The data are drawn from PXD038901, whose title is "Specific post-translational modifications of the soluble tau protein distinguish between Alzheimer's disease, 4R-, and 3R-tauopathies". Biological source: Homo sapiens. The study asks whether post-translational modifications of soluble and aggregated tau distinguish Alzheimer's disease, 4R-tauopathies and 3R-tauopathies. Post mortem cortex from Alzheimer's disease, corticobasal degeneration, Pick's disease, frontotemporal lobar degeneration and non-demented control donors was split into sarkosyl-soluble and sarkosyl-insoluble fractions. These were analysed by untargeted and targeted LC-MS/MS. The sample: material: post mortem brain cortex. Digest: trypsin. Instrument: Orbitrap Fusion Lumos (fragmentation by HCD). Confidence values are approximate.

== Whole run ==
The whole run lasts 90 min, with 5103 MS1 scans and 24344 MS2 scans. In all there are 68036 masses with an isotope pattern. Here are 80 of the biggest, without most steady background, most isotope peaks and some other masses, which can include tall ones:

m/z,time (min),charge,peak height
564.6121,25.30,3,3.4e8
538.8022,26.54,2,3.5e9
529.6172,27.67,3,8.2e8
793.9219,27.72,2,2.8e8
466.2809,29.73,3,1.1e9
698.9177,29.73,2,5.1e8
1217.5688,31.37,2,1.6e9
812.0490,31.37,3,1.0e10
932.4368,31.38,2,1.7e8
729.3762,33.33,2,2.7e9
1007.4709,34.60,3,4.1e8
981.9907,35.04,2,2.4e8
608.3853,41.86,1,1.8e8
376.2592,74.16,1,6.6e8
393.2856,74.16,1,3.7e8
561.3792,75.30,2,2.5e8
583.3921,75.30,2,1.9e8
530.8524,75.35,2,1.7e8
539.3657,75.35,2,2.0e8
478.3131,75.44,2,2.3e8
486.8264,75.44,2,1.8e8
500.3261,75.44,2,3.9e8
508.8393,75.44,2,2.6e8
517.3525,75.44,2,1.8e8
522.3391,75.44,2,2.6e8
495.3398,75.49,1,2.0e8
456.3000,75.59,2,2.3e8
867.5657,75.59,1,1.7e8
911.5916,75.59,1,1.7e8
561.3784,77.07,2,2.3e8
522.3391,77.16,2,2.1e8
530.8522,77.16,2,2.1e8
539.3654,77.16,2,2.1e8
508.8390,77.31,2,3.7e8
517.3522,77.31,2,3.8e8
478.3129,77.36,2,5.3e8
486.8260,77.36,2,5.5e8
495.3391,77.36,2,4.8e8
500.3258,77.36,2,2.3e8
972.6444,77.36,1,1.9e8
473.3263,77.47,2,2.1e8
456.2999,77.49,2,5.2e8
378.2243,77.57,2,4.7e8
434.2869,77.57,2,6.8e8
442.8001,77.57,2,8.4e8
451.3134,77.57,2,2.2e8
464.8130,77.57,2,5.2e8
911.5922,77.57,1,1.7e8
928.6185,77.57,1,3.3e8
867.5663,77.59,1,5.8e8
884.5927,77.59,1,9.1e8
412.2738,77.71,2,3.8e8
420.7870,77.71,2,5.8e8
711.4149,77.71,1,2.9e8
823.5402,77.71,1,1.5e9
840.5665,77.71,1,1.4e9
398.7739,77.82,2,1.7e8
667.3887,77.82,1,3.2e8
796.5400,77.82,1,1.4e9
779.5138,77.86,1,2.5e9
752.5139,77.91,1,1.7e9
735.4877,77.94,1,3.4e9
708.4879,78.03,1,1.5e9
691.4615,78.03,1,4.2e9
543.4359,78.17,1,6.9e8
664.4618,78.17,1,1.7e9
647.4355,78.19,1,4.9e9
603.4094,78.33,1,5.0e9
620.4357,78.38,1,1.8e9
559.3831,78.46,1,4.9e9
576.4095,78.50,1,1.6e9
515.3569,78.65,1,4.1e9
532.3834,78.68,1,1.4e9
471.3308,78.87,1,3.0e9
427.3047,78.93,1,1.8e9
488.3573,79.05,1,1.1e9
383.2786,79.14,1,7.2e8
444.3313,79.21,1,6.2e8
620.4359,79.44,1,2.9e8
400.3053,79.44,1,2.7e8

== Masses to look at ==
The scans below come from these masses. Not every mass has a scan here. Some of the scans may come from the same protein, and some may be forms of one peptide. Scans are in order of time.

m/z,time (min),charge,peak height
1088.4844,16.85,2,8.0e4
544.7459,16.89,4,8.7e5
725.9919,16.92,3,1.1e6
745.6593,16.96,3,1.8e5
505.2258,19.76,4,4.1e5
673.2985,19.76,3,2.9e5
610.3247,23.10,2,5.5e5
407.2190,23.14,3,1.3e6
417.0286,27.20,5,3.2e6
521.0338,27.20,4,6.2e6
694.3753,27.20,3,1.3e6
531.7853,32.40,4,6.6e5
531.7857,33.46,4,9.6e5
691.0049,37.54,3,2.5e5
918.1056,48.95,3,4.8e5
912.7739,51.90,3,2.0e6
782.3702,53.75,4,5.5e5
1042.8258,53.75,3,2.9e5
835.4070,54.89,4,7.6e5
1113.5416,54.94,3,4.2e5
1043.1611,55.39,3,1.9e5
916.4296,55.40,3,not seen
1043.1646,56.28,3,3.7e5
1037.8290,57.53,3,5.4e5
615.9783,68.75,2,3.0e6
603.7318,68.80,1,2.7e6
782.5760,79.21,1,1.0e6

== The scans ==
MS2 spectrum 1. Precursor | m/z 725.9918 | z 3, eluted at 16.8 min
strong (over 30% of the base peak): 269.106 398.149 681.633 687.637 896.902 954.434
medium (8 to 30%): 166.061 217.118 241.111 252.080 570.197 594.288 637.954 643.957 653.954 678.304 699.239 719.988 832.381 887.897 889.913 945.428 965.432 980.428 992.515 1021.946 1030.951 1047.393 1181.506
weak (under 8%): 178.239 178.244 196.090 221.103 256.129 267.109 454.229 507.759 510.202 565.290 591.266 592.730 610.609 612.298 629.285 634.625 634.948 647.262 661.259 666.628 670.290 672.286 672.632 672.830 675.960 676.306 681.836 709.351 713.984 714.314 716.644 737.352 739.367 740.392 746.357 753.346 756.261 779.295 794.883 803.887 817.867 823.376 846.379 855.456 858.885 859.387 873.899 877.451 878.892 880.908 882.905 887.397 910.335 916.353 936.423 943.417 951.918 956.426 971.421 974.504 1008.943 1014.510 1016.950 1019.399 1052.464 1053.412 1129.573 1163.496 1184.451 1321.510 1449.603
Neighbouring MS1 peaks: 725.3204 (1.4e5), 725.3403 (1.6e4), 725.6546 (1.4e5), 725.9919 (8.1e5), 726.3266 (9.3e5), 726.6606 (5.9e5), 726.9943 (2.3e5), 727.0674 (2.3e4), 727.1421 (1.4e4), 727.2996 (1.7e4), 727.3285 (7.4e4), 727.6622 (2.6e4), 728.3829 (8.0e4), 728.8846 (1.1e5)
Interpreted peaks: y2 = 217.118, y9 = 855.456, y10 = 992.515, y11 = 1129.573, y11++ = 565.290, y15++ = 739.367, y16++ = 803.887, y18++ = 889.913, y19++ = 954.434, b2 = 269.106, b3 = 398.149, b5 = 570.197, b6 = 699.239, b7 = 756.261, b9 = 910.335, b10 = 1047.393, b11 = 1184.451, b11++ = 592.730, b12 = 1321.510, b12++ = 661.259, b13 = 1449.603, b16++ = 858.885, b17++ = 887.397, b18++ = 951.918, b19++ = 980.428, b20++ = 1030.951, y3-H2O = 256.129, y7-H2O = 612.298, y8-H2O = 709.351, y10-H2O = 974.504, y16-H2O++ = 794.883, y18-H2O++ = 880.908, y19-H2O++ = 945.428, b19-H2O++ = 971.421, b20-H2O++ = 1021.946, a2 = 241.111, a10 = 1019.399, precursor-H2O+++ = 719.988, internal HE = 267.109, internal PGLGE = 454.229, b16++ 13C = 859.387
What it could be:
* MHEGDEGPGHHHKPGLGEGTP [0.99]
Protein: Protein S100-A9 (S100A9, P06702)

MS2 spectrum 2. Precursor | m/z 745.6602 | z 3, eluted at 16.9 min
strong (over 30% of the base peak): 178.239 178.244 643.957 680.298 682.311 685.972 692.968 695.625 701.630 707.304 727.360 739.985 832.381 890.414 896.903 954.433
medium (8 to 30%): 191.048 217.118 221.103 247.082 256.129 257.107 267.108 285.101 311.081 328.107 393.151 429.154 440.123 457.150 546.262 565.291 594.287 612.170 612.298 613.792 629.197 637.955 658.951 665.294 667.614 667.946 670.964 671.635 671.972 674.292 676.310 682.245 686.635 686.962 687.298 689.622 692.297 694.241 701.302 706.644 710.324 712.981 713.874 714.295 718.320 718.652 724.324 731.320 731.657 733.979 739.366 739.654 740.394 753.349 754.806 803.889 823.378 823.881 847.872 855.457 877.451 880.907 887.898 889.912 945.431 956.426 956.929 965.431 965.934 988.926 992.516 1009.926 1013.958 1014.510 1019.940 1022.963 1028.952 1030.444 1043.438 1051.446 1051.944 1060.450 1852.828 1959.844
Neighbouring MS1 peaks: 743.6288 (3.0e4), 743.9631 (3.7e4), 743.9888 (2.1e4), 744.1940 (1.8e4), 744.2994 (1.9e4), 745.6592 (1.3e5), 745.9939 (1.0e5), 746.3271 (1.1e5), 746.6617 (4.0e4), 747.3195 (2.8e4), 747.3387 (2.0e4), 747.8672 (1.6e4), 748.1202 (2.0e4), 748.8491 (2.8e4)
Relative to scan 1, this peptide measures about 59.01 Da heavier. Shared peaks include that scan's y2, y9, y10, y11++, y15++, y16++, y18++ and y19++. Shifted by that mass, divided by the ion's charge: that scan's b2 to 328.107, b3 to 457.150, b5 to 629.197, b19++ to 1009.926, b20++ to 1060.450.
Interpreted peaks: y2 = 217.118, y8 = 727.360, y9 = 855.457, y10 = 992.516, y11++ = 565.291, y15++ = 739.366, y16++ = 803.889, y18++ = 889.912, y19++ = 954.433, y20++ = 1022.963, y20+++ = 682.311, b1 = 191.048, b2 = 328.107, b3 = 457.150, b5 = 629.197, b13++ = 754.806, b19++ = 1009.926, b20++ = 1060.450, y3-H2O = 256.129, y7-H2O = 612.298, y18-H2O++ = 880.907, y19-H2O++ = 945.431, y20-H2O++ = 1013.958, b3-CH4SO = 393.151, b6-CH4SO = 694.241, b20-H2O++ = 1051.446, b20-NH3++ = 1051.944, a3 = 429.154, precursor-CH4SO+++ = 724.324, precursor-H2O+++ = 739.654, precursor-NH3+++ = 739.985, y18++ 13C = 890.414
What it could be:
* [Carbamyl]-M[Oxidation]HEGDEGPGHHHKPGLGEGTP [0.90]
Protein: Protein S100-A9 (S100A9, P06702)

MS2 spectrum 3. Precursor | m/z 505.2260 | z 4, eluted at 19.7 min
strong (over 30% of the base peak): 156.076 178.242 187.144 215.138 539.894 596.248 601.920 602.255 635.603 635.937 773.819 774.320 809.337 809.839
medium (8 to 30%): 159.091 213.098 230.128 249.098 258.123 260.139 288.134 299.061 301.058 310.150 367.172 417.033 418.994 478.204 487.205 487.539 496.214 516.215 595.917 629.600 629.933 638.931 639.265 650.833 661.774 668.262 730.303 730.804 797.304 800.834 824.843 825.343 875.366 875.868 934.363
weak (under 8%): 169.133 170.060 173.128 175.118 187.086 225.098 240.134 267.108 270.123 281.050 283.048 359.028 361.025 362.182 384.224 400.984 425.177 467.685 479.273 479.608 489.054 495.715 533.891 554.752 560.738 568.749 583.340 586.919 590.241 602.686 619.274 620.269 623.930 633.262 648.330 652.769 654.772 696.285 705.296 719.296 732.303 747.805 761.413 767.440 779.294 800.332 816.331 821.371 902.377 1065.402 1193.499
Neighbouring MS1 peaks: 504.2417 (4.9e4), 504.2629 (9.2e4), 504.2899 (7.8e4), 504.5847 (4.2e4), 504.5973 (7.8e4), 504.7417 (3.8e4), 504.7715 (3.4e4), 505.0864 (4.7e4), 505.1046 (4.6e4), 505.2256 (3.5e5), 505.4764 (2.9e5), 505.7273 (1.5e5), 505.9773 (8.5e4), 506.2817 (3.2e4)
Interpreted peaks: y1 = 156.076, y2 = 213.098, y3 = 310.150, y4 = 367.172, y5 = 496.214, y7 = 668.262, y8 = 797.304, y9 = 934.363, y9++ = 467.685, y10 = 1065.402, y11 = 1193.499, y12++ = 661.774, y13++ = 730.303, y13+++ = 487.205, y14++ = 773.819, y14+++ = 516.215, y15++ = 809.337, y15+++ = 539.894, y16++ = 902.377, y16+++ = 601.920, y17+++ = 635.603, b2 = 215.138, b9+++ = 362.182, y5-H2O = 478.204, y8-H2O = 779.294, y12-H2O++ = 652.769, y15-H2O++ = 800.332, a2 = 187.144, internal SH = 225.098, internal WA-CO = 230.128, internal HE-H2O = 249.098, internal WA = 258.123, internal TW-CO = 260.139, internal HE = 267.108, internal TW-H2O = 270.123, internal TW = 288.134, internal ASHE = 425.177, Imm-W = 159.091, y13+++ 13C = 487.539, y16+++ 13C = 602.255, y17+++ 13C = 635.937, y13++ 13C = 730.804, y14++ 13C = 774.320, y15-H2O++ 13C = 800.834, y15++ 13C = 809.839
What it could be:
* LTWASHEKMHEGDEGPGH [0.99]
Protein: Protein S100-A9 (S100A9, P06702)

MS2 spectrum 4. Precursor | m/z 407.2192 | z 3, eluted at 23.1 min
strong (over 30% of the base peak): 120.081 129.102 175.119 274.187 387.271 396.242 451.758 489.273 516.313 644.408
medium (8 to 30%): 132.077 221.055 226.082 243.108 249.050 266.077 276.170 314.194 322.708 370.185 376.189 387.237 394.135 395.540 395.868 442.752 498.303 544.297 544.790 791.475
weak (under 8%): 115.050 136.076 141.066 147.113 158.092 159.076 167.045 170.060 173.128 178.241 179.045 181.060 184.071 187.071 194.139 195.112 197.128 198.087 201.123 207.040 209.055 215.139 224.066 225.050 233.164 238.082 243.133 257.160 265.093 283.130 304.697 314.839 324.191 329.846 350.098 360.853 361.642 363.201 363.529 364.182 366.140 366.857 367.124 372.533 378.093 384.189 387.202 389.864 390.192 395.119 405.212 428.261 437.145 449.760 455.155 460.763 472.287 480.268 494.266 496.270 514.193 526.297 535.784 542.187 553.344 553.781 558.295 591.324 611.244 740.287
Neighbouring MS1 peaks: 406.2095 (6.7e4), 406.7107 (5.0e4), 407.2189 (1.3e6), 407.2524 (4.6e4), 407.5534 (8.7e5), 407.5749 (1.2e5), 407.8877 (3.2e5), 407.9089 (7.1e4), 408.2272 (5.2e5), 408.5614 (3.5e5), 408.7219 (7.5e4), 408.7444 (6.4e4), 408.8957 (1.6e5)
Interpreted peaks: y1 = 175.119, y2 = 274.187, y3 = 387.271, y3++ = 194.139, y4 = 516.313, y5 = 644.408, y5++ = 322.708, y6 = 791.475, y6++ = 396.242, y7++ = 460.763, y8++ = 489.273, b2 = 243.108, y1-NH3 = 158.092, y2-NH3 = 257.160, y4-H2O = 498.303, y5-NH3++ = 314.194, y6-H2O++ = 387.237, y7-H2O++ = 451.758, y8-H2O++ = 480.268, y9-H2O++ = 544.297, y9-NH3++ = 544.790, b2-NH3 = 226.082, internal GE-CO = 159.076, internal GE = 187.071, internal EL-CO = 215.139, internal EL = 243.133, internal FK = 276.170, internal EFK-H2O = 387.202, internal EFK = 405.212, Imm-F = 120.081
What it could be:
* NQGEFKELVR [0.99]
Protein: Protein S100-A9 (S100A9, P06702)

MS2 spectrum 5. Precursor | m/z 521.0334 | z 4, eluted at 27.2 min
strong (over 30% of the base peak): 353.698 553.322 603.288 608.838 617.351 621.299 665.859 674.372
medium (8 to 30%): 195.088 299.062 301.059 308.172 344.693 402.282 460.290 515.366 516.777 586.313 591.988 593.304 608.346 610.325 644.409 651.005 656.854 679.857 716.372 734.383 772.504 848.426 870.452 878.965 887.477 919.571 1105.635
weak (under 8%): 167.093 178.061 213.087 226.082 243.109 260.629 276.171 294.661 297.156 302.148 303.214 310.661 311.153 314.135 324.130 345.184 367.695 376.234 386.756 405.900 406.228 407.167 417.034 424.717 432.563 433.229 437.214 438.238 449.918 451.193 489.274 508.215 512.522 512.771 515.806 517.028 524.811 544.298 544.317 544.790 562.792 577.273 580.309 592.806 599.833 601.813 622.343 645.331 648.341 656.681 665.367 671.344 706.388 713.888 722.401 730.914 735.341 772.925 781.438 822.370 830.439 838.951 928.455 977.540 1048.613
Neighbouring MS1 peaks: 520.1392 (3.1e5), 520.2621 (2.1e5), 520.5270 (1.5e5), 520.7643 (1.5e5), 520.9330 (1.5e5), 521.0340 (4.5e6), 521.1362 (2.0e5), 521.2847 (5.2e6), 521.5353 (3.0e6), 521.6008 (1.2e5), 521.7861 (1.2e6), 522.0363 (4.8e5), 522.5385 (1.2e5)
Interpreted peaks: y2 = 303.214, y3 = 402.282, y4 = 515.366, y5 = 644.409, y6 = 772.504, y6++ = 386.756, y7 = 919.571, y7++ = 460.290, y8 = 1048.613, y8++ = 524.811, y9 = 1105.635, y9++ = 553.322, y10++ = 617.351, y11++ = 674.372, y11+++ = 449.918, y12++ = 730.914, y13++ = 781.438, y14++ = 838.951, y15++ = 887.477, y15+++ = 591.988, y17+++ = 656.681, b3 = 308.172, b5++ = 260.629, b6 = 621.299, b6++ = 311.153, b7 = 734.383, b7++ = 367.695, b8 = 848.426, b8++ = 424.717, y8-H2O++ = 515.806, y9-H2O++ = 544.317, y10-H2O++ = 608.346, y10-NH3++ = 608.838, y11-H2O++ = 665.367, y11-NH3++ = 665.859, y12-NH3++ = 722.401, y13-NH3++ = 772.925, y14-NH3++ = 830.439, y15-NH3++ = 878.965, b6-H2O = 603.288, b6-H2O++ = 302.148, b7-H2O = 716.372, a6 = 593.304, a7 = 706.388, precursor-NH3++++ = 516.777, internal GH-CO = 167.093, internal GH = 195.088, internal PD = 213.087, internal NQ = 243.109, internal FK = 276.171, internal PDT = 314.135, internal GHPD = 407.167, internal HPDT = 451.193, precursor-NH3++++ 13C = 517.028
What it could be:
* LGHPDTLNQGEFKELVRK [0.99]
Protein: Protein S100-A9 (S100A9, P06702)

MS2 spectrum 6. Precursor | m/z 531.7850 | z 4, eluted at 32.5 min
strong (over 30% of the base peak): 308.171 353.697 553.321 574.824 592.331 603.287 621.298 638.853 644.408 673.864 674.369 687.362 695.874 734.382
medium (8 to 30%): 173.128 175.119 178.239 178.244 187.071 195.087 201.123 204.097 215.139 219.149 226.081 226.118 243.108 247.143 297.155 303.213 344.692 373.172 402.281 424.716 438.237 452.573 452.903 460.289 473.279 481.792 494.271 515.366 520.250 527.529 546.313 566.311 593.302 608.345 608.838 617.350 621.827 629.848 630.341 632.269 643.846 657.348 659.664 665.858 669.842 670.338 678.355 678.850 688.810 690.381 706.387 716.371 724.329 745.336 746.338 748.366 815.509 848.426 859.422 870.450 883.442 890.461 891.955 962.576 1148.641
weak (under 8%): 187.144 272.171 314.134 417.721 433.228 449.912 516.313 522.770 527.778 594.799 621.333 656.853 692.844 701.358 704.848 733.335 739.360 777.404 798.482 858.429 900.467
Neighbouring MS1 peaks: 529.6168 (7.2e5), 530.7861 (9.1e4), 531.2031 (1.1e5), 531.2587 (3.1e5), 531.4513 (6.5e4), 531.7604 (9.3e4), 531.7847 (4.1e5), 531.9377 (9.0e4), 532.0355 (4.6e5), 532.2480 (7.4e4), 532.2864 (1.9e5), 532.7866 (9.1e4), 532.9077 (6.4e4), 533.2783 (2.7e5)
Relative to scan 5, the neutral mass is about 43.01 Da heavier. Recurring here: scan 5's b6, b7, b8, b8++, y2, y3, y4 and y5. Moved by the same mass, divided by the ion's charge: scan 5's y6 to 815.509, y7 to 962.576, y7++ to 481.792, y8++ to 546.313, y9 to 1148.641.
Interpreted peaks: y2 = 303.213, y3 = 402.281, y4 = 515.366, y5 = 644.408, y6 = 815.509, y7 = 962.576, y7++ = 481.792, y8++ = 546.313, y9 = 1148.641, y9++ = 574.824, y10++ = 638.853, y11++ = 695.874, b3 = 308.171, b5 = 520.250, b6 = 621.298, b7 = 734.382, b8 = 848.426, b8++ = 424.716, y6-NH3 = 798.482, y7-NH3++ = 473.279, y9-NH3++ = 566.311, y10-H2O++ = 629.848, y10-NH3++ = 630.341, y11-NH3++ = 687.362, y15-NH3++ = 900.467, b6-H2O = 603.287, b7-H2O = 716.371, a6 = 593.302, a7 = 706.387, precursor-NH3++++ = 527.529, internal GE = 187.071, internal TL-CO = 187.144, internal GH = 195.087, internal TL = 215.139, internal NQ = 243.108, internal PDT = 314.134, precursor-NH3++++ 13C = 527.778
What it could be:
* LGHPDTLNQGEFK[Carbamyl]ELVRK [0.90]
Protein: Protein S100-A9 (S100A9, P06702)

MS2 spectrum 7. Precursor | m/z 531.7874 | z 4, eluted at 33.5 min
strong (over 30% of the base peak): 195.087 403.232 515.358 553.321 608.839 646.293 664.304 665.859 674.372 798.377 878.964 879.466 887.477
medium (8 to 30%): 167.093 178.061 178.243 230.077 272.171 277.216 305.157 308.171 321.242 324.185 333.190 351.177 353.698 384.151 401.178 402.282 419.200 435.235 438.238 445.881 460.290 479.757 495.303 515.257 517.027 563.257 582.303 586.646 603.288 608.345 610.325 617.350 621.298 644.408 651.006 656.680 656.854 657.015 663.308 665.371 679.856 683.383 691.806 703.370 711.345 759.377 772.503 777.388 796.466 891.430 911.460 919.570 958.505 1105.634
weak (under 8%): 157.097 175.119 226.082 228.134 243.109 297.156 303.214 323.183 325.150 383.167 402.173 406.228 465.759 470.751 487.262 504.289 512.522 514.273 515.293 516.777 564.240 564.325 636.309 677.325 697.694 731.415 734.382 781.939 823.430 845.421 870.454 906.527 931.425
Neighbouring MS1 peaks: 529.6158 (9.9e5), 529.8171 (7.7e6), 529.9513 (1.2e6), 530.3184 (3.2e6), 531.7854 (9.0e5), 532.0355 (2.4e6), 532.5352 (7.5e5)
Same precursor as scan 6. A modification may sit on another residue here, which would move the fragments between the two sites. Recurring here: scan 6's y2, y3 and y5.
Interpreted peaks: y2 = 303.214, y3 = 402.282, y5 = 644.408, y6 = 772.503, y7 = 919.570, y7++ = 460.290, y9 = 1105.634, y9++ = 553.321, y10++ = 617.350, y11++ = 674.372, y15++ = 887.477, y17+++ = 656.680, b1 = 157.097, b3 = 351.177, b5 = 563.257, b6 = 664.304, b7 = 777.388, b8 = 891.430, b16++ = 911.460, y10-H2O++ = 608.345, y10-NH3++ = 608.839, y11-H2O++ = 665.371, y11-NH3++ = 665.859, y15-NH3++ = 878.964, b6-H2O = 646.293, b7-H2O = 759.377, a3 = 323.183, a6 = 636.309, internal GH-CO = 167.093, internal GH = 195.087, internal LN = 228.134, internal NQ = 243.109, y17+++ 13C = 657.015, y15-NH3++ 13C = 879.466
What it could be:
* [Carbamyl]-LGHPDTLNQGEFKELVRK [0.75]
Protein: Protein S100-A9 (S100A9, P06702), if the peptide is right

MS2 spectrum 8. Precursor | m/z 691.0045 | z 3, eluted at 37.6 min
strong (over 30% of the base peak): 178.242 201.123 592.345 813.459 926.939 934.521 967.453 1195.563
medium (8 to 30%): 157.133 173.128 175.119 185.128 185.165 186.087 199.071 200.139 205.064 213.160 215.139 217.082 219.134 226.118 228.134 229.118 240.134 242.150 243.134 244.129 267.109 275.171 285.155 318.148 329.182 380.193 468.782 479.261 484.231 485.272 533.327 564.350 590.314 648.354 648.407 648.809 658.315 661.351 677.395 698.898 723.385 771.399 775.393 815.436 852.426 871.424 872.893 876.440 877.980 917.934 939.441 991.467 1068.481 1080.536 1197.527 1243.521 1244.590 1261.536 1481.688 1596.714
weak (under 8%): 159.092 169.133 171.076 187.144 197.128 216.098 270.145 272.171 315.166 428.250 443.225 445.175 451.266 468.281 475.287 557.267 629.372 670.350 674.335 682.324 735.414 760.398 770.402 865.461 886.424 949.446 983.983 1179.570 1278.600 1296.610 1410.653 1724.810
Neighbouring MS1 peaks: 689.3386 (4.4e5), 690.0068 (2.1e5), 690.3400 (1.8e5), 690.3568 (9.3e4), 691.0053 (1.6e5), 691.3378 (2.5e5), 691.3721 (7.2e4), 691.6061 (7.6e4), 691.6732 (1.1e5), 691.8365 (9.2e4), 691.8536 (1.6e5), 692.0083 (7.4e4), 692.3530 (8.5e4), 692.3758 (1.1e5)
Interpreted peaks: y2 = 219.134, y4 = 475.287, y5 = 590.314, y6 = 661.351, y7 = 775.393, y8 = 876.440, y9 = 991.467, b2 = 213.160, b4 = 479.261, b4++ = 240.134, b5 = 592.345, b6 = 723.385, b7 = 852.426, b8 = 967.453, b8++ = 484.231, b9 = 1080.536, b10 = 1195.563, b11 = 1296.610, b11++ = 648.809, b12 = 1410.653, b13 = 1481.688, b14 = 1596.714, b15 = 1724.810, b16++ = 926.939, y2-H2O = 201.123, y3-H2O = 329.182, b8-H2O = 949.446, b11-H2O = 1278.600, b16-H2O++ = 917.934, a2 = 185.165, a4 = 451.266, a5 = 564.350, internal NA = 186.087, internal DT-H2O = 199.071, internal IE-CO = 215.139, internal TN = 216.098, internal DT = 217.082, internal DL = 229.118, internal QL = 242.150, internal IE = 243.134, internal DK = 244.129, internal EH = 267.109, internal ADK = 315.166, internal IEH = 380.193, internal ADKQ = 443.225, internal DKQL = 485.272
What it could be:
* VIEHIMEDLDTNADKQLS [0.99]
Protein: Protein S100-A9 (S100A9, P06702)

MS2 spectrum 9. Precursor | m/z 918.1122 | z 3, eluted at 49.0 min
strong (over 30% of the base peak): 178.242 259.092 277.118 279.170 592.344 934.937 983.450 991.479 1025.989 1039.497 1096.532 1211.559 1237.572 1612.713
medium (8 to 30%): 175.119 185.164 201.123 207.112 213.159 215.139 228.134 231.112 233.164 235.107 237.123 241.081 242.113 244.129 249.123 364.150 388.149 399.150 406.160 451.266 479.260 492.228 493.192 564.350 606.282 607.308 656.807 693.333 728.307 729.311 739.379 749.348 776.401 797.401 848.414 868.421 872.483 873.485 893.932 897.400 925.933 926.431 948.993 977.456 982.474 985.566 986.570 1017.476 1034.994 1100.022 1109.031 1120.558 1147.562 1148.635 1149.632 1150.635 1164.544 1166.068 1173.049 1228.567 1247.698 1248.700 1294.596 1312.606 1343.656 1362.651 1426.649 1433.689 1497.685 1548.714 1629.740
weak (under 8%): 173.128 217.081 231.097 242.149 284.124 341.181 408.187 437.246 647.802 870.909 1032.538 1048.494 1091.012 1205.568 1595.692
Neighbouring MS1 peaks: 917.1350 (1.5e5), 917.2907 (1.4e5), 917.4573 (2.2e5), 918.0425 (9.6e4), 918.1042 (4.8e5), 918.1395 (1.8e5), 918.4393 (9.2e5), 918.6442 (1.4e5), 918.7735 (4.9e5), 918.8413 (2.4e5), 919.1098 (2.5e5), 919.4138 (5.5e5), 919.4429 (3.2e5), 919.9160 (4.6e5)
Relative to scan 8, this peptide measures about 681.32 Da heavier. Shared peaks include that scan's b2, b4 and b5.
Interpreted peaks: y2 = 279.170, b2 = 213.159, b4 = 479.260, b5 = 592.344, b6 = 739.379, b7 = 868.421, b8 = 983.450, b8++ = 492.228, b9 = 1096.532, b10 = 1211.559, b10++ = 606.282, b11 = 1312.606, b11++ = 656.807, b12 = 1426.649, b13 = 1497.685, b13++ = 749.348, b14 = 1612.713, b15++ = 870.909, b16++ = 934.937, b17++ = 991.479, b18++ = 1034.994, b20++ = 1173.049, b21++ = 1237.572, b9-CH4SO = 1032.538, b10-CH4SO = 1147.562, b11-H2O = 1294.596, b11-H2O++ = 647.802, b12-CH4SO = 1362.651, b13-CH4SO = 1433.689, b14-CH4SO = 1548.714, b14-NH3 = 1595.692, b16-H2O++ = 925.933, b16-NH3++ = 926.431, b17-H2O++ = 982.474, b18-H2O++ = 1025.989, b19-NH3++ = 1100.022, b20-NH3++ = 1164.544, b21-H2O++ = 1228.567, a2 = 185.164, a4 = 451.266, a5 = 564.350, internal LS-CO = 173.128, internal LS = 201.123, internal SF-CO = 207.112, internal DT = 217.081, internal EE-CO = 231.097, internal SF = 235.107, internal EE-H2O = 241.081, internal QL = 242.149, internal DK = 244.129, internal FE-CO = 249.123, internal EE = 259.092, internal FE = 277.118, internal SFE = 364.150, internal FEE-H2O = 388.149, internal FEE = 406.160, internal SFEE = 493.192
What it could be:
* VIEHIM[Oxidation]EDLDTNADKQLSFEEFI [0.90]
Protein: Protein S100-A9 (S100A9, P06702)

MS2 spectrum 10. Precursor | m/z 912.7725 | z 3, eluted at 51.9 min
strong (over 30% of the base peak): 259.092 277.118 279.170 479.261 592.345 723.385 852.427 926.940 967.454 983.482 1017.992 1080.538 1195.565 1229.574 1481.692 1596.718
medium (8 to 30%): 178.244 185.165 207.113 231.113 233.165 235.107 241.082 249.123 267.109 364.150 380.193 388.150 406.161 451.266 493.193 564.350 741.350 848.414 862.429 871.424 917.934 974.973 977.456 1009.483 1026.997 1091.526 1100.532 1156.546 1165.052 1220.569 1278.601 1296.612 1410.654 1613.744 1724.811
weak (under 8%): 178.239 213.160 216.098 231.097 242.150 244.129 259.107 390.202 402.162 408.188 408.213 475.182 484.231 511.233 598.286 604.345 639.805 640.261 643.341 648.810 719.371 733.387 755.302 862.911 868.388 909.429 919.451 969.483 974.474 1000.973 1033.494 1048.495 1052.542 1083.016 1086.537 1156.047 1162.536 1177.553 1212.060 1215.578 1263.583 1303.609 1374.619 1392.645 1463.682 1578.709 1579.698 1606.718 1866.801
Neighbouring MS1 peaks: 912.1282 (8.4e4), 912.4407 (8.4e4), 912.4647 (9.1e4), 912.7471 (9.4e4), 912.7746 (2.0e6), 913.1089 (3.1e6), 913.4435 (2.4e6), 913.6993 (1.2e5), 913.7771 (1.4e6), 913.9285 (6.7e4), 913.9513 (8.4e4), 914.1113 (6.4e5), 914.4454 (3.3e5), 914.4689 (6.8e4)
Against scan 9, this peptide measures about 16.02 Da lighter. Recurring here: that scan's b2, b4, b5 and y2. Shifted by that mass, divided by the ion's charge: that scan's b8++ to 484.231, b10 to 1195.565, b10++ to 598.286, b11 to 1296.612, b11++ to 648.810.
Interpreted peaks: y2 = 279.170, y3 = 408.213, b2 = 213.160, b4 = 479.261, b5 = 592.345, b6 = 723.385, b7 = 852.427, b8 = 967.454, b8++ = 484.231, b9 = 1080.538, b10 = 1195.565, b10++ = 598.286, b11 = 1296.612, b11++ = 648.810, b12 = 1410.654, b13 = 1481.692, b13++ = 741.350, b14 = 1596.718, b15 = 1724.811, b15++ = 862.911, b16++ = 926.940, b17++ = 983.482, b18++ = 1026.997, b19++ = 1100.532, b20++ = 1165.052, b21++ = 1229.574, y3-H2O = 390.202, b10-H2O = 1177.553, b11-H2O = 1278.601, b11-H2O++ = 639.805, b12-H2O = 1392.645, b13-H2O = 1463.682, b14-H2O = 1578.709, b14-NH3 = 1579.698, b16-H2O++ = 917.934, b17-H2O++ = 974.474, b17-NH3++ = 974.973, b18-H2O++ = 1017.992, b19-H2O++ = 1091.526, b20-H2O++ = 1156.047, b20-NH3++ = 1156.546, b21-H2O++ = 1220.569, a2 = 185.165, a4 = 451.266, a5 = 564.350, a9 = 1052.542, internal SF-CO = 207.113, internal TN = 216.098, internal EE-CO = 231.097, internal SF = 235.107, internal EE-H2O = 241.082, internal QL = 242.150, internal DK = 244.129, internal FE-CO = 249.123, internal EE = 259.092, internal FE-H2O = 259.107, internal EH = 267.109, internal FE = 277.118, internal SFE = 364.150, internal IEH = 380.193, internal FEE-H2O = 388.150, internal DTNA = 402.162, internal FEE = 406.161, internal SFEE = 493.193, internal EHIM = 511.233
What it could be:
* VIEHIMEDLDTNADKQLSFEEFI [0.99]
Protein: Protein S100-A9 (S100A9, P06702)

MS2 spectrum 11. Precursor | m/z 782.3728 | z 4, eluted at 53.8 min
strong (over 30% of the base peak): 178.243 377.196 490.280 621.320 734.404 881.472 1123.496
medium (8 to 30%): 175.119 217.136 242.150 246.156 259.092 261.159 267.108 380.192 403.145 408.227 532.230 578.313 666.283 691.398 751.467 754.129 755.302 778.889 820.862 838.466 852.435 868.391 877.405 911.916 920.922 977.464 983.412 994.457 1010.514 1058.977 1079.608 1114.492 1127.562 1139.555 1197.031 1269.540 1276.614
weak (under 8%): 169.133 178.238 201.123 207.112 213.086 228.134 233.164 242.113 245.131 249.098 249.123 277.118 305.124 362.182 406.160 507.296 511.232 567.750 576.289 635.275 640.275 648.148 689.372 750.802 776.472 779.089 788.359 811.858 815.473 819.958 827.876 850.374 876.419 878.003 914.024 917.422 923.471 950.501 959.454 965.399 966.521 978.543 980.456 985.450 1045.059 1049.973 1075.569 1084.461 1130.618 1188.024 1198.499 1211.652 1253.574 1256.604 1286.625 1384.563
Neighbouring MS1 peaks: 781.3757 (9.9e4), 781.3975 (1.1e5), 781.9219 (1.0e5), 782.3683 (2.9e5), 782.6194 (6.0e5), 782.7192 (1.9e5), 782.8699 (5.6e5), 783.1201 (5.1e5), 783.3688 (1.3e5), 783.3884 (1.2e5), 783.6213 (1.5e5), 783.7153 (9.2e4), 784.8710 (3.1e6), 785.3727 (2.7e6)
Interpreted peaks: y1 = 175.119, y2 = 246.156, y3 = 377.196, y4 = 490.280, y5 = 621.320, y6 = 734.404, y7 = 881.472, y8 = 1010.514, y9 = 1139.555, y10 = 1286.625, b2 = 267.108, b3 = 380.192, b4 = 511.232, b5 = 640.275, b6 = 755.302, b7 = 868.391, b8 = 983.412, b9 = 1084.461, b10 = 1198.499, b11 = 1269.540, b11++ = 635.275, b12 = 1384.563, b14++ = 820.862, b15++ = 877.405, b16++ = 920.922, b17++ = 994.457, b18++ = 1058.977, b19++ = 1123.496, b20++ = 1197.031, b21++ = 1253.574, b23+++ = 917.422, b2-H2O = 249.098, b3-H2O = 362.182, b7-H2O = 850.374, b8-H2O = 965.399, b14-H2O++ = 811.858, b16-H2O++ = 911.916, b17-H2O++ = 985.450, b18-H2O++ = 1049.973, b19-H2O++ = 1114.492, b20-H2O++ = 1188.024, internal LS = 201.123, internal IM-CO = 217.136, internal FI-CO = 233.164, internal QL = 242.150, internal IM = 245.131, internal FE-CO = 249.123, internal EE = 259.092, internal FI = 261.159, internal FE = 277.118, internal FEE = 406.160
What it could be:
* EHIMEDLDTNADKQLSFEEFIMLMAR [0.99]
Protein: Protein S100-A9 (S100A9, P06702)

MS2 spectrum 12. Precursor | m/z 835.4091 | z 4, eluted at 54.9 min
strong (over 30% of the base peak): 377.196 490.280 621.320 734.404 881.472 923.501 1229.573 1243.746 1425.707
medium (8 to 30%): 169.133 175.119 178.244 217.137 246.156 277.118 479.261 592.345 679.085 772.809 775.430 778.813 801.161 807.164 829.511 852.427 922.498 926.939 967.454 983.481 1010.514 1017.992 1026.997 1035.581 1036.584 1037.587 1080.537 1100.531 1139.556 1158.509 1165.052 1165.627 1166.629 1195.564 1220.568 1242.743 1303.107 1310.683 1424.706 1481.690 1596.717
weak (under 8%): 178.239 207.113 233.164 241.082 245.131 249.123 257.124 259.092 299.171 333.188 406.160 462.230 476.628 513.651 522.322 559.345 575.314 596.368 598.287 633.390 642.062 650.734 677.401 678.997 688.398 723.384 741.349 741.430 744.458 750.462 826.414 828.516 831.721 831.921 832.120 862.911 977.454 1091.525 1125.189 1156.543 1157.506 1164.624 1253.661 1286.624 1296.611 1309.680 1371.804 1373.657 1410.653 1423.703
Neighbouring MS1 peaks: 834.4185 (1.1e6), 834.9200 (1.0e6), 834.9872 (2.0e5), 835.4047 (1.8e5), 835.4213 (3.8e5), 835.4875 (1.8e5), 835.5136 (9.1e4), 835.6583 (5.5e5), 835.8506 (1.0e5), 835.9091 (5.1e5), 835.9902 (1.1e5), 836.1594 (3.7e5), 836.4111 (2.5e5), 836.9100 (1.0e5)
Compared with scan 11, the neutral mass is about 212.15 Da heavier. The peaks in common include that scan's y3, y4, y5, y6, y7, y8, y9 and y10. Moved by the same mass: that scan's b2 to 479.261 (b4 here), b3 to 592.345 (b5 here), b4 to 723.384 (b6 here), b5 to 852.427 (b7 here), b6 to 967.454 (b8 here).
Interpreted peaks: y1 = 175.119, y2 = 246.156, y3 = 377.196, y4 = 490.280, y5 = 621.320, y6 = 734.404, y7 = 881.472, y8 = 1010.514, y9 = 1139.556, y10 = 1286.624, y11 = 1373.657, b4 = 479.261, b5 = 592.345, b6 = 723.384, b7 = 852.427, b8 = 967.454, b9 = 1080.537, b10 = 1195.564, b10++ = 598.287, b11 = 1296.611, b12 = 1410.653, b13 = 1481.690, b13++ = 741.349, b14 = 1596.717, b15++ = 862.911, b16++ = 926.939, b17++ = 983.481, b18++ = 1026.997, b19++ = 1100.531, b20++ = 1165.052, b21++ = 1229.573, b22++ = 1303.107, b18-H2O++ = 1017.992, b19-H2O++ = 1091.525, b20-NH3++ = 1156.543, b21-H2O++ = 1220.568, internal EE-H2O = 241.082, internal FE-CO = 249.123, internal EE = 259.092, internal FE = 277.118, internal FEE = 406.160
What it could be:
* VIEHIMEDLDTNADKQLSFEEFIMLMAR [0.99]
Protein: Protein S100-A9 (S100A9, P06702)
Looks chimeric with: LMDGSEIFSLLESAR/2 at m/z 834.42, with b2 = 245.131, y3 = 333.188, y4 = 462.230, y5 = 575.314, y6 = 688.398, y7 = 775.430, y8 = 922.498, y9 = 1035.581, y10 = 1164.624, y13 = 1423.703

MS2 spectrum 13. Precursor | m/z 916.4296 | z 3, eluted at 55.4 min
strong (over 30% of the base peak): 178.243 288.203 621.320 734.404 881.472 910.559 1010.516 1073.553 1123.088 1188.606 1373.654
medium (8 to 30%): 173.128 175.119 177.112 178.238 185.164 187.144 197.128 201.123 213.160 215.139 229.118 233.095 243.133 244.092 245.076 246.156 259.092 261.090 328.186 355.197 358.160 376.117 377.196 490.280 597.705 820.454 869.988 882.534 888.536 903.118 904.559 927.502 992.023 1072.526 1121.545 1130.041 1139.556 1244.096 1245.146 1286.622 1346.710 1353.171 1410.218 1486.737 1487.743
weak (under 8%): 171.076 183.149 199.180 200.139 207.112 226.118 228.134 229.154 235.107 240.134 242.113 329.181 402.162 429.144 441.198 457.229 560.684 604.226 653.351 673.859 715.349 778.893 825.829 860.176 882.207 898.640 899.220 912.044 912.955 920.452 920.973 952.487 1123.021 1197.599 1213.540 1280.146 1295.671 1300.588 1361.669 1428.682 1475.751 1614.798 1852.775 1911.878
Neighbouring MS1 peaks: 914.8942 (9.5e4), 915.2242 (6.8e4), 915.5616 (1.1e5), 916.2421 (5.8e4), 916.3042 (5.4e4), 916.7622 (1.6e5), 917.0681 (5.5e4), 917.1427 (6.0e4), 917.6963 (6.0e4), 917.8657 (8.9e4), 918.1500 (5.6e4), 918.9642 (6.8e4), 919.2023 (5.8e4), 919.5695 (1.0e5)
Against scan 11, the neutral mass is about 379.20 Da lighter. Recurring here: that scan's y3, y4, y5, y6, y7, y8, y9 and y10. Moved by the same mass: that scan's b6 to 376.117 (b3 here), b8 to 604.226 (b5 here).
Interpreted peaks: y1 = 175.119, y2 = 246.156, y3 = 377.196, y4 = 490.280, y5 = 621.320, y6 = 734.404, y7 = 881.472, y8 = 1010.516, y9 = 1139.556, y10 = 1286.622, y11 = 1373.654, y12 = 1486.737, y13 = 1614.798, y18++ = 1072.526, y19++ = 1130.041, y21++ = 1244.096, b2 = 261.090, b3 = 376.117, b5 = 604.226, y9-H2O = 1121.545, y15-H2O++ = 920.452, a2 = 233.095, internal QLS = 329.181, internal EDL = 358.160, internal DTNA = 402.162, y12 13C = 1487.743
What it could be:
* MEDLDTNADKQLSFEEFIMLMAR [0.99]
Protein: Protein S100-A9 (S100A9, P06702)

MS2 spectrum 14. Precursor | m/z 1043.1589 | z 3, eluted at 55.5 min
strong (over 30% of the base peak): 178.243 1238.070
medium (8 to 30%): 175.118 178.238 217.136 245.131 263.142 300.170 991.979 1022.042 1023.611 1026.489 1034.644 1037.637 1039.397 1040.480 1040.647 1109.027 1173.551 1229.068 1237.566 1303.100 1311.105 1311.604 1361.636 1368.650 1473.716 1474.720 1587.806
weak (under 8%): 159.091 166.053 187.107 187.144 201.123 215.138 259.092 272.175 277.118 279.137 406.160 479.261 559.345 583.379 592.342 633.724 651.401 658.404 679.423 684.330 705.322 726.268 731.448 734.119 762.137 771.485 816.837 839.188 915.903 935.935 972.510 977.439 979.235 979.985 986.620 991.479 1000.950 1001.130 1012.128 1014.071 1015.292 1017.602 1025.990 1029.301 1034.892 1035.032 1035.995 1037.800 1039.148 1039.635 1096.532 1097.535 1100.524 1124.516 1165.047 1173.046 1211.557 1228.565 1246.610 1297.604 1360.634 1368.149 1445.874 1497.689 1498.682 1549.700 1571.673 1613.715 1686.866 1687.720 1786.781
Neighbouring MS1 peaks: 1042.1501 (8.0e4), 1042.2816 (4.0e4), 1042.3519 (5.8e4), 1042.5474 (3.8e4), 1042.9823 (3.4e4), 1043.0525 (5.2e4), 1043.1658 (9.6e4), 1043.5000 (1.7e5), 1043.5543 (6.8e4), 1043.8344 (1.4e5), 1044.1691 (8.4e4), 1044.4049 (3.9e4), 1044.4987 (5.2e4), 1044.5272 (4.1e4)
Relative to scan 9, this peptide measures about 375.14 Da heavier. Shared peaks include that scan's b4, b5, b9, b10, b13, b17++, b20++ and b21++.
Interpreted peaks: y2 = 263.142, b4 = 479.261, b5 = 592.342, b9 = 1096.532, b10 = 1211.557, b13 = 1497.689, b17++ = 991.479, b20++ = 1173.046, b21++ = 1237.566, b22++ = 1311.105, y2-H2O = 245.131, b12-NH3++ = 705.322, b18-H2O++ = 1025.990, b18-NH3++ = 1026.489, b21-H2O++ = 1228.565, b21-NH3++ = 1229.068, b9 13C = 1097.535, b21++ 13C = 1238.070, b22++ 13C = 1311.604, b13 13C = 1498.682
What it could be:
* VIEHIM[Oxidation]EDLDTNADKQLSFEEFIMLM [0.90]
Protein: Protein S100-A9 (S100A9, P06702)

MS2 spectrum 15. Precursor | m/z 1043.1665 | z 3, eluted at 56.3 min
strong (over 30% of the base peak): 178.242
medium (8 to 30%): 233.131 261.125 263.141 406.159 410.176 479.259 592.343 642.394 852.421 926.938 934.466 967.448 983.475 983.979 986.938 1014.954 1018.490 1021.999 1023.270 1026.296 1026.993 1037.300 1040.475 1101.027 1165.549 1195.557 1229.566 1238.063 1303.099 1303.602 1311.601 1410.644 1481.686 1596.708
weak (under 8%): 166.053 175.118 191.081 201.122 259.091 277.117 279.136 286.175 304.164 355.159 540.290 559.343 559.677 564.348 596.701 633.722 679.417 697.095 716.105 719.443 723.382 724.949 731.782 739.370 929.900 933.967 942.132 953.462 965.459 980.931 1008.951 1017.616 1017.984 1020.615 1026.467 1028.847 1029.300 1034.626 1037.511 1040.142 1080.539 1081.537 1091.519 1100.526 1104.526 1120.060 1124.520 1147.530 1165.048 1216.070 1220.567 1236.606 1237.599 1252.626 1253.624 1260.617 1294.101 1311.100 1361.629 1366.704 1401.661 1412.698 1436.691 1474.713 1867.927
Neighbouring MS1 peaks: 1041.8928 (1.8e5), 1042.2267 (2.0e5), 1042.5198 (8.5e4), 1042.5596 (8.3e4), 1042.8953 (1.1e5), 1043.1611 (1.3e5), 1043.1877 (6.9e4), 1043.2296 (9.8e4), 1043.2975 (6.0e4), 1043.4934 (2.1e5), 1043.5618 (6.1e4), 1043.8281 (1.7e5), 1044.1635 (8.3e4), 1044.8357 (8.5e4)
Relative to scan 12, this peptide measures about 211.13 Da lighter. Recurring here: scan 12's b14, b16++, b17++, b18++, b19++, b20++, b21++ and b22++.
Interpreted peaks: y1 = 166.053, y2 = 279.136, y3 = 410.176, b4 = 479.259, b5 = 592.343, b6 = 723.382, b7 = 852.421, b8 = 967.448, b9 = 1080.539, b10 = 1195.557, b12 = 1410.644, b13 = 1481.686, b14 = 1596.708, b16++ = 926.938, b17++ = 983.475, b18++ = 1026.993, b19++ = 1100.526, b20++ = 1165.048, b21++ = 1229.566, b22++ = 1303.099, y2-H2O = 261.125, b18-H2O++ = 1017.984, b18-NH3++ = 1018.490, b19-H2O++ = 1091.519, b21-H2O++ = 1220.567, b22-H2O++ = 1294.101, a5 = 564.348, internal FEE = 406.159, b17++ 13C = 983.979, b9 13C = 1081.537, b19++ 13C = 1101.027, b20++ 13C = 1165.549, b22++ 13C = 1303.602
What it could be:
* VIEHIMEDLDTNADKQLSFEEFIMLM[Oxidation] [0.90]
Protein: Protein S100-A9 (S100A9, P06702)

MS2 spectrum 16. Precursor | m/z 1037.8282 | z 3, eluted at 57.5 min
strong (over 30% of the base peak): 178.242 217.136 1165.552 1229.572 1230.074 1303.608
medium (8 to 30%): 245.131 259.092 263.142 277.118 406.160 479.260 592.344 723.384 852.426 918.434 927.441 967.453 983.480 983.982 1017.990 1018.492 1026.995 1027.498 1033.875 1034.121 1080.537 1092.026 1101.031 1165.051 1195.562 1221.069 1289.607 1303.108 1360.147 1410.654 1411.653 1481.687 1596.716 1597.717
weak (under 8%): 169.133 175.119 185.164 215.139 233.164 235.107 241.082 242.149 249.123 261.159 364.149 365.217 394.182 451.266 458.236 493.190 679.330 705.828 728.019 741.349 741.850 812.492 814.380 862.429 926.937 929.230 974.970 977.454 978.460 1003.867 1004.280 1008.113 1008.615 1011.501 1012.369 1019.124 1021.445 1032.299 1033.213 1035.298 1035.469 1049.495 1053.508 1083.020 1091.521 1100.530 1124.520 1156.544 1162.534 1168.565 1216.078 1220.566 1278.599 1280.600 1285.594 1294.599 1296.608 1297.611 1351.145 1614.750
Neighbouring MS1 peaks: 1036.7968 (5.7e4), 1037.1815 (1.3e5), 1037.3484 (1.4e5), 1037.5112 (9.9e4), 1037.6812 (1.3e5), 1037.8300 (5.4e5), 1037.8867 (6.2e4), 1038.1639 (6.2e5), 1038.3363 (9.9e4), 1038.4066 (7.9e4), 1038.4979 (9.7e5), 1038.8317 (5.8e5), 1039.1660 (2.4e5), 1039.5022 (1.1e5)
Against scan 14, the neutral mass is about 15.99 Da lighter. Shared peaks include that scan's b4, b5 and y2. Moved by the same mass, divided by the ion's charge: scan 14's b9 to 1080.537, b10 to 1195.562, b13 to 1481.687, b17++ to 983.480, b20++ to 1165.051.
Interpreted peaks: y2 = 263.142, y3 = 394.182, b4 = 479.260, b5 = 592.344, b6 = 723.384, b7 = 852.426, b8 = 967.453, b9 = 1080.537, b10 = 1195.562, b11 = 1296.608, b12 = 1410.654, b12++ = 705.828, b13 = 1481.687, b13++ = 741.349, b14 = 1596.716, b16++ = 926.937, b17++ = 983.480, b18++ = 1026.995, b19++ = 1100.530, b20++ = 1165.051, b21++ = 1229.572, b22++ = 1303.108, y2-H2O = 245.131, b11-H2O = 1278.599, b16-NH3++ = 918.434, b17-NH3++ = 974.970, b18-H2O++ = 1017.990, b18-NH3++ = 1018.492, b19-H2O++ = 1091.521, b19-NH3++ = 1092.026, b20-NH3++ = 1156.544, b21-H2O++ = 1220.566, b21-NH3++ = 1221.069, b22-NH3++ = 1294.599, b23-NH3++ = 1351.145, a2 = 185.164, a4 = 451.266, internal SFE = 364.149, internal FEE = 406.160, internal SFEE = 493.190, b13++ 13C = 741.850, b17++ 13C = 983.982, b18++ 13C = 1027.498, b19++ 13C = 1101.031, b20++ 13C = 1165.552, b21++ 13C = 1230.074, b11 13C = 1297.611, b22++ 13C = 1303.608, b12 13C = 1411.653, b14 13C = 1597.717
What it could be:
* VIEHIMEDLDTNADKQLSFEEFIMLM [0.99]
Protein: Protein S100-A9 (S100A9, P06702)

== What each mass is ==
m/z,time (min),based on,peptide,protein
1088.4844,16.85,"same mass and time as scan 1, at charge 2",MHEGDEGPGHHHKPGLGEGTP,S100A9
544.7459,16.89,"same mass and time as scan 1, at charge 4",MHEGDEGPGHHHKPGLGEGTP,S100A9
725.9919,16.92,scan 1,MHEGDEGPGHHHKPGLGEGTP,S100A9
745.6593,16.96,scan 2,[Carbamyl]-M[Oxidation]HEGDEGPGHHHKPGLGEGTP,S100A9
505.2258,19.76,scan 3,LTWASHEKMHEGDEGPGH,S100A9
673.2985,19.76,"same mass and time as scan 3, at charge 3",LTWASHEKMHEGDEGPGH,S100A9
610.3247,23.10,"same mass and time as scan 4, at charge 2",NQGEFKELVR,S100A9
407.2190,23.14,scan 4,NQGEFKELVR,S100A9
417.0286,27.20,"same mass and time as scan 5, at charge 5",LGHPDTLNQGEFKELVRK,S100A9
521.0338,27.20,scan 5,LGHPDTLNQGEFKELVRK,S100A9
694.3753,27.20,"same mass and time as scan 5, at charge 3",LGHPDTLNQGEFKELVRK,S100A9
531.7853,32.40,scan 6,LGHPDTLNQGEFK[Carbamyl]ELVRK,S100A9
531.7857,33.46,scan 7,[Carbamyl]-LGHPDTLNQGEFKELVRK (uncertain),"S100A9, if the peptide is right"
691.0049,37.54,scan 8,VIEHIMEDLDTNADKQLS,S100A9
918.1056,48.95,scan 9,VIEHIM[Oxidation]EDLDTNADKQLSFEEFI,S100A9
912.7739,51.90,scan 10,VIEHIMEDLDTNADKQLSFEEFI,S100A9
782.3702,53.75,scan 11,EHIMEDLDTNADKQLSFEEFIMLMAR,S100A9
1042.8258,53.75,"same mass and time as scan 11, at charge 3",EHIMEDLDTNADKQLSFEEFIMLMAR,S100A9
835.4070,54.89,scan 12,VIEHIMEDLDTNADKQLSFEEFIMLMAR,S100A9
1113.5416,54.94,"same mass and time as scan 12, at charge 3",VIEHIMEDLDTNADKQLSFEEFIMLMAR,S100A9
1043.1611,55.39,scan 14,VIEHIM[Oxidation]EDLDTNADKQLSFEEFIMLM,S100A9
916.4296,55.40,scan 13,MEDLDTNADKQLSFEEFIMLMAR,S100A9
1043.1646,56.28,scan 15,VIEHIMEDLDTNADKQLSFEEFIMLM[Oxidation],S100A9
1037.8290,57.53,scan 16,VIEHIMEDLDTNADKQLSFEEFIMLM,S100A9
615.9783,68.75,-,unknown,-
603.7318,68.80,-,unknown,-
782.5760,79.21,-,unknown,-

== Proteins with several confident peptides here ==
- Scans 1, 2, 3, 4, 5, 6, 8, 9, 10, 11, 12, 13, 14, 15 and 16: 10 peptides of Protein S100-A9 (S100A9, P06702). These scans cover residues 26-43 and 58-114 of its 114 residues. Scan 7 may belong here too.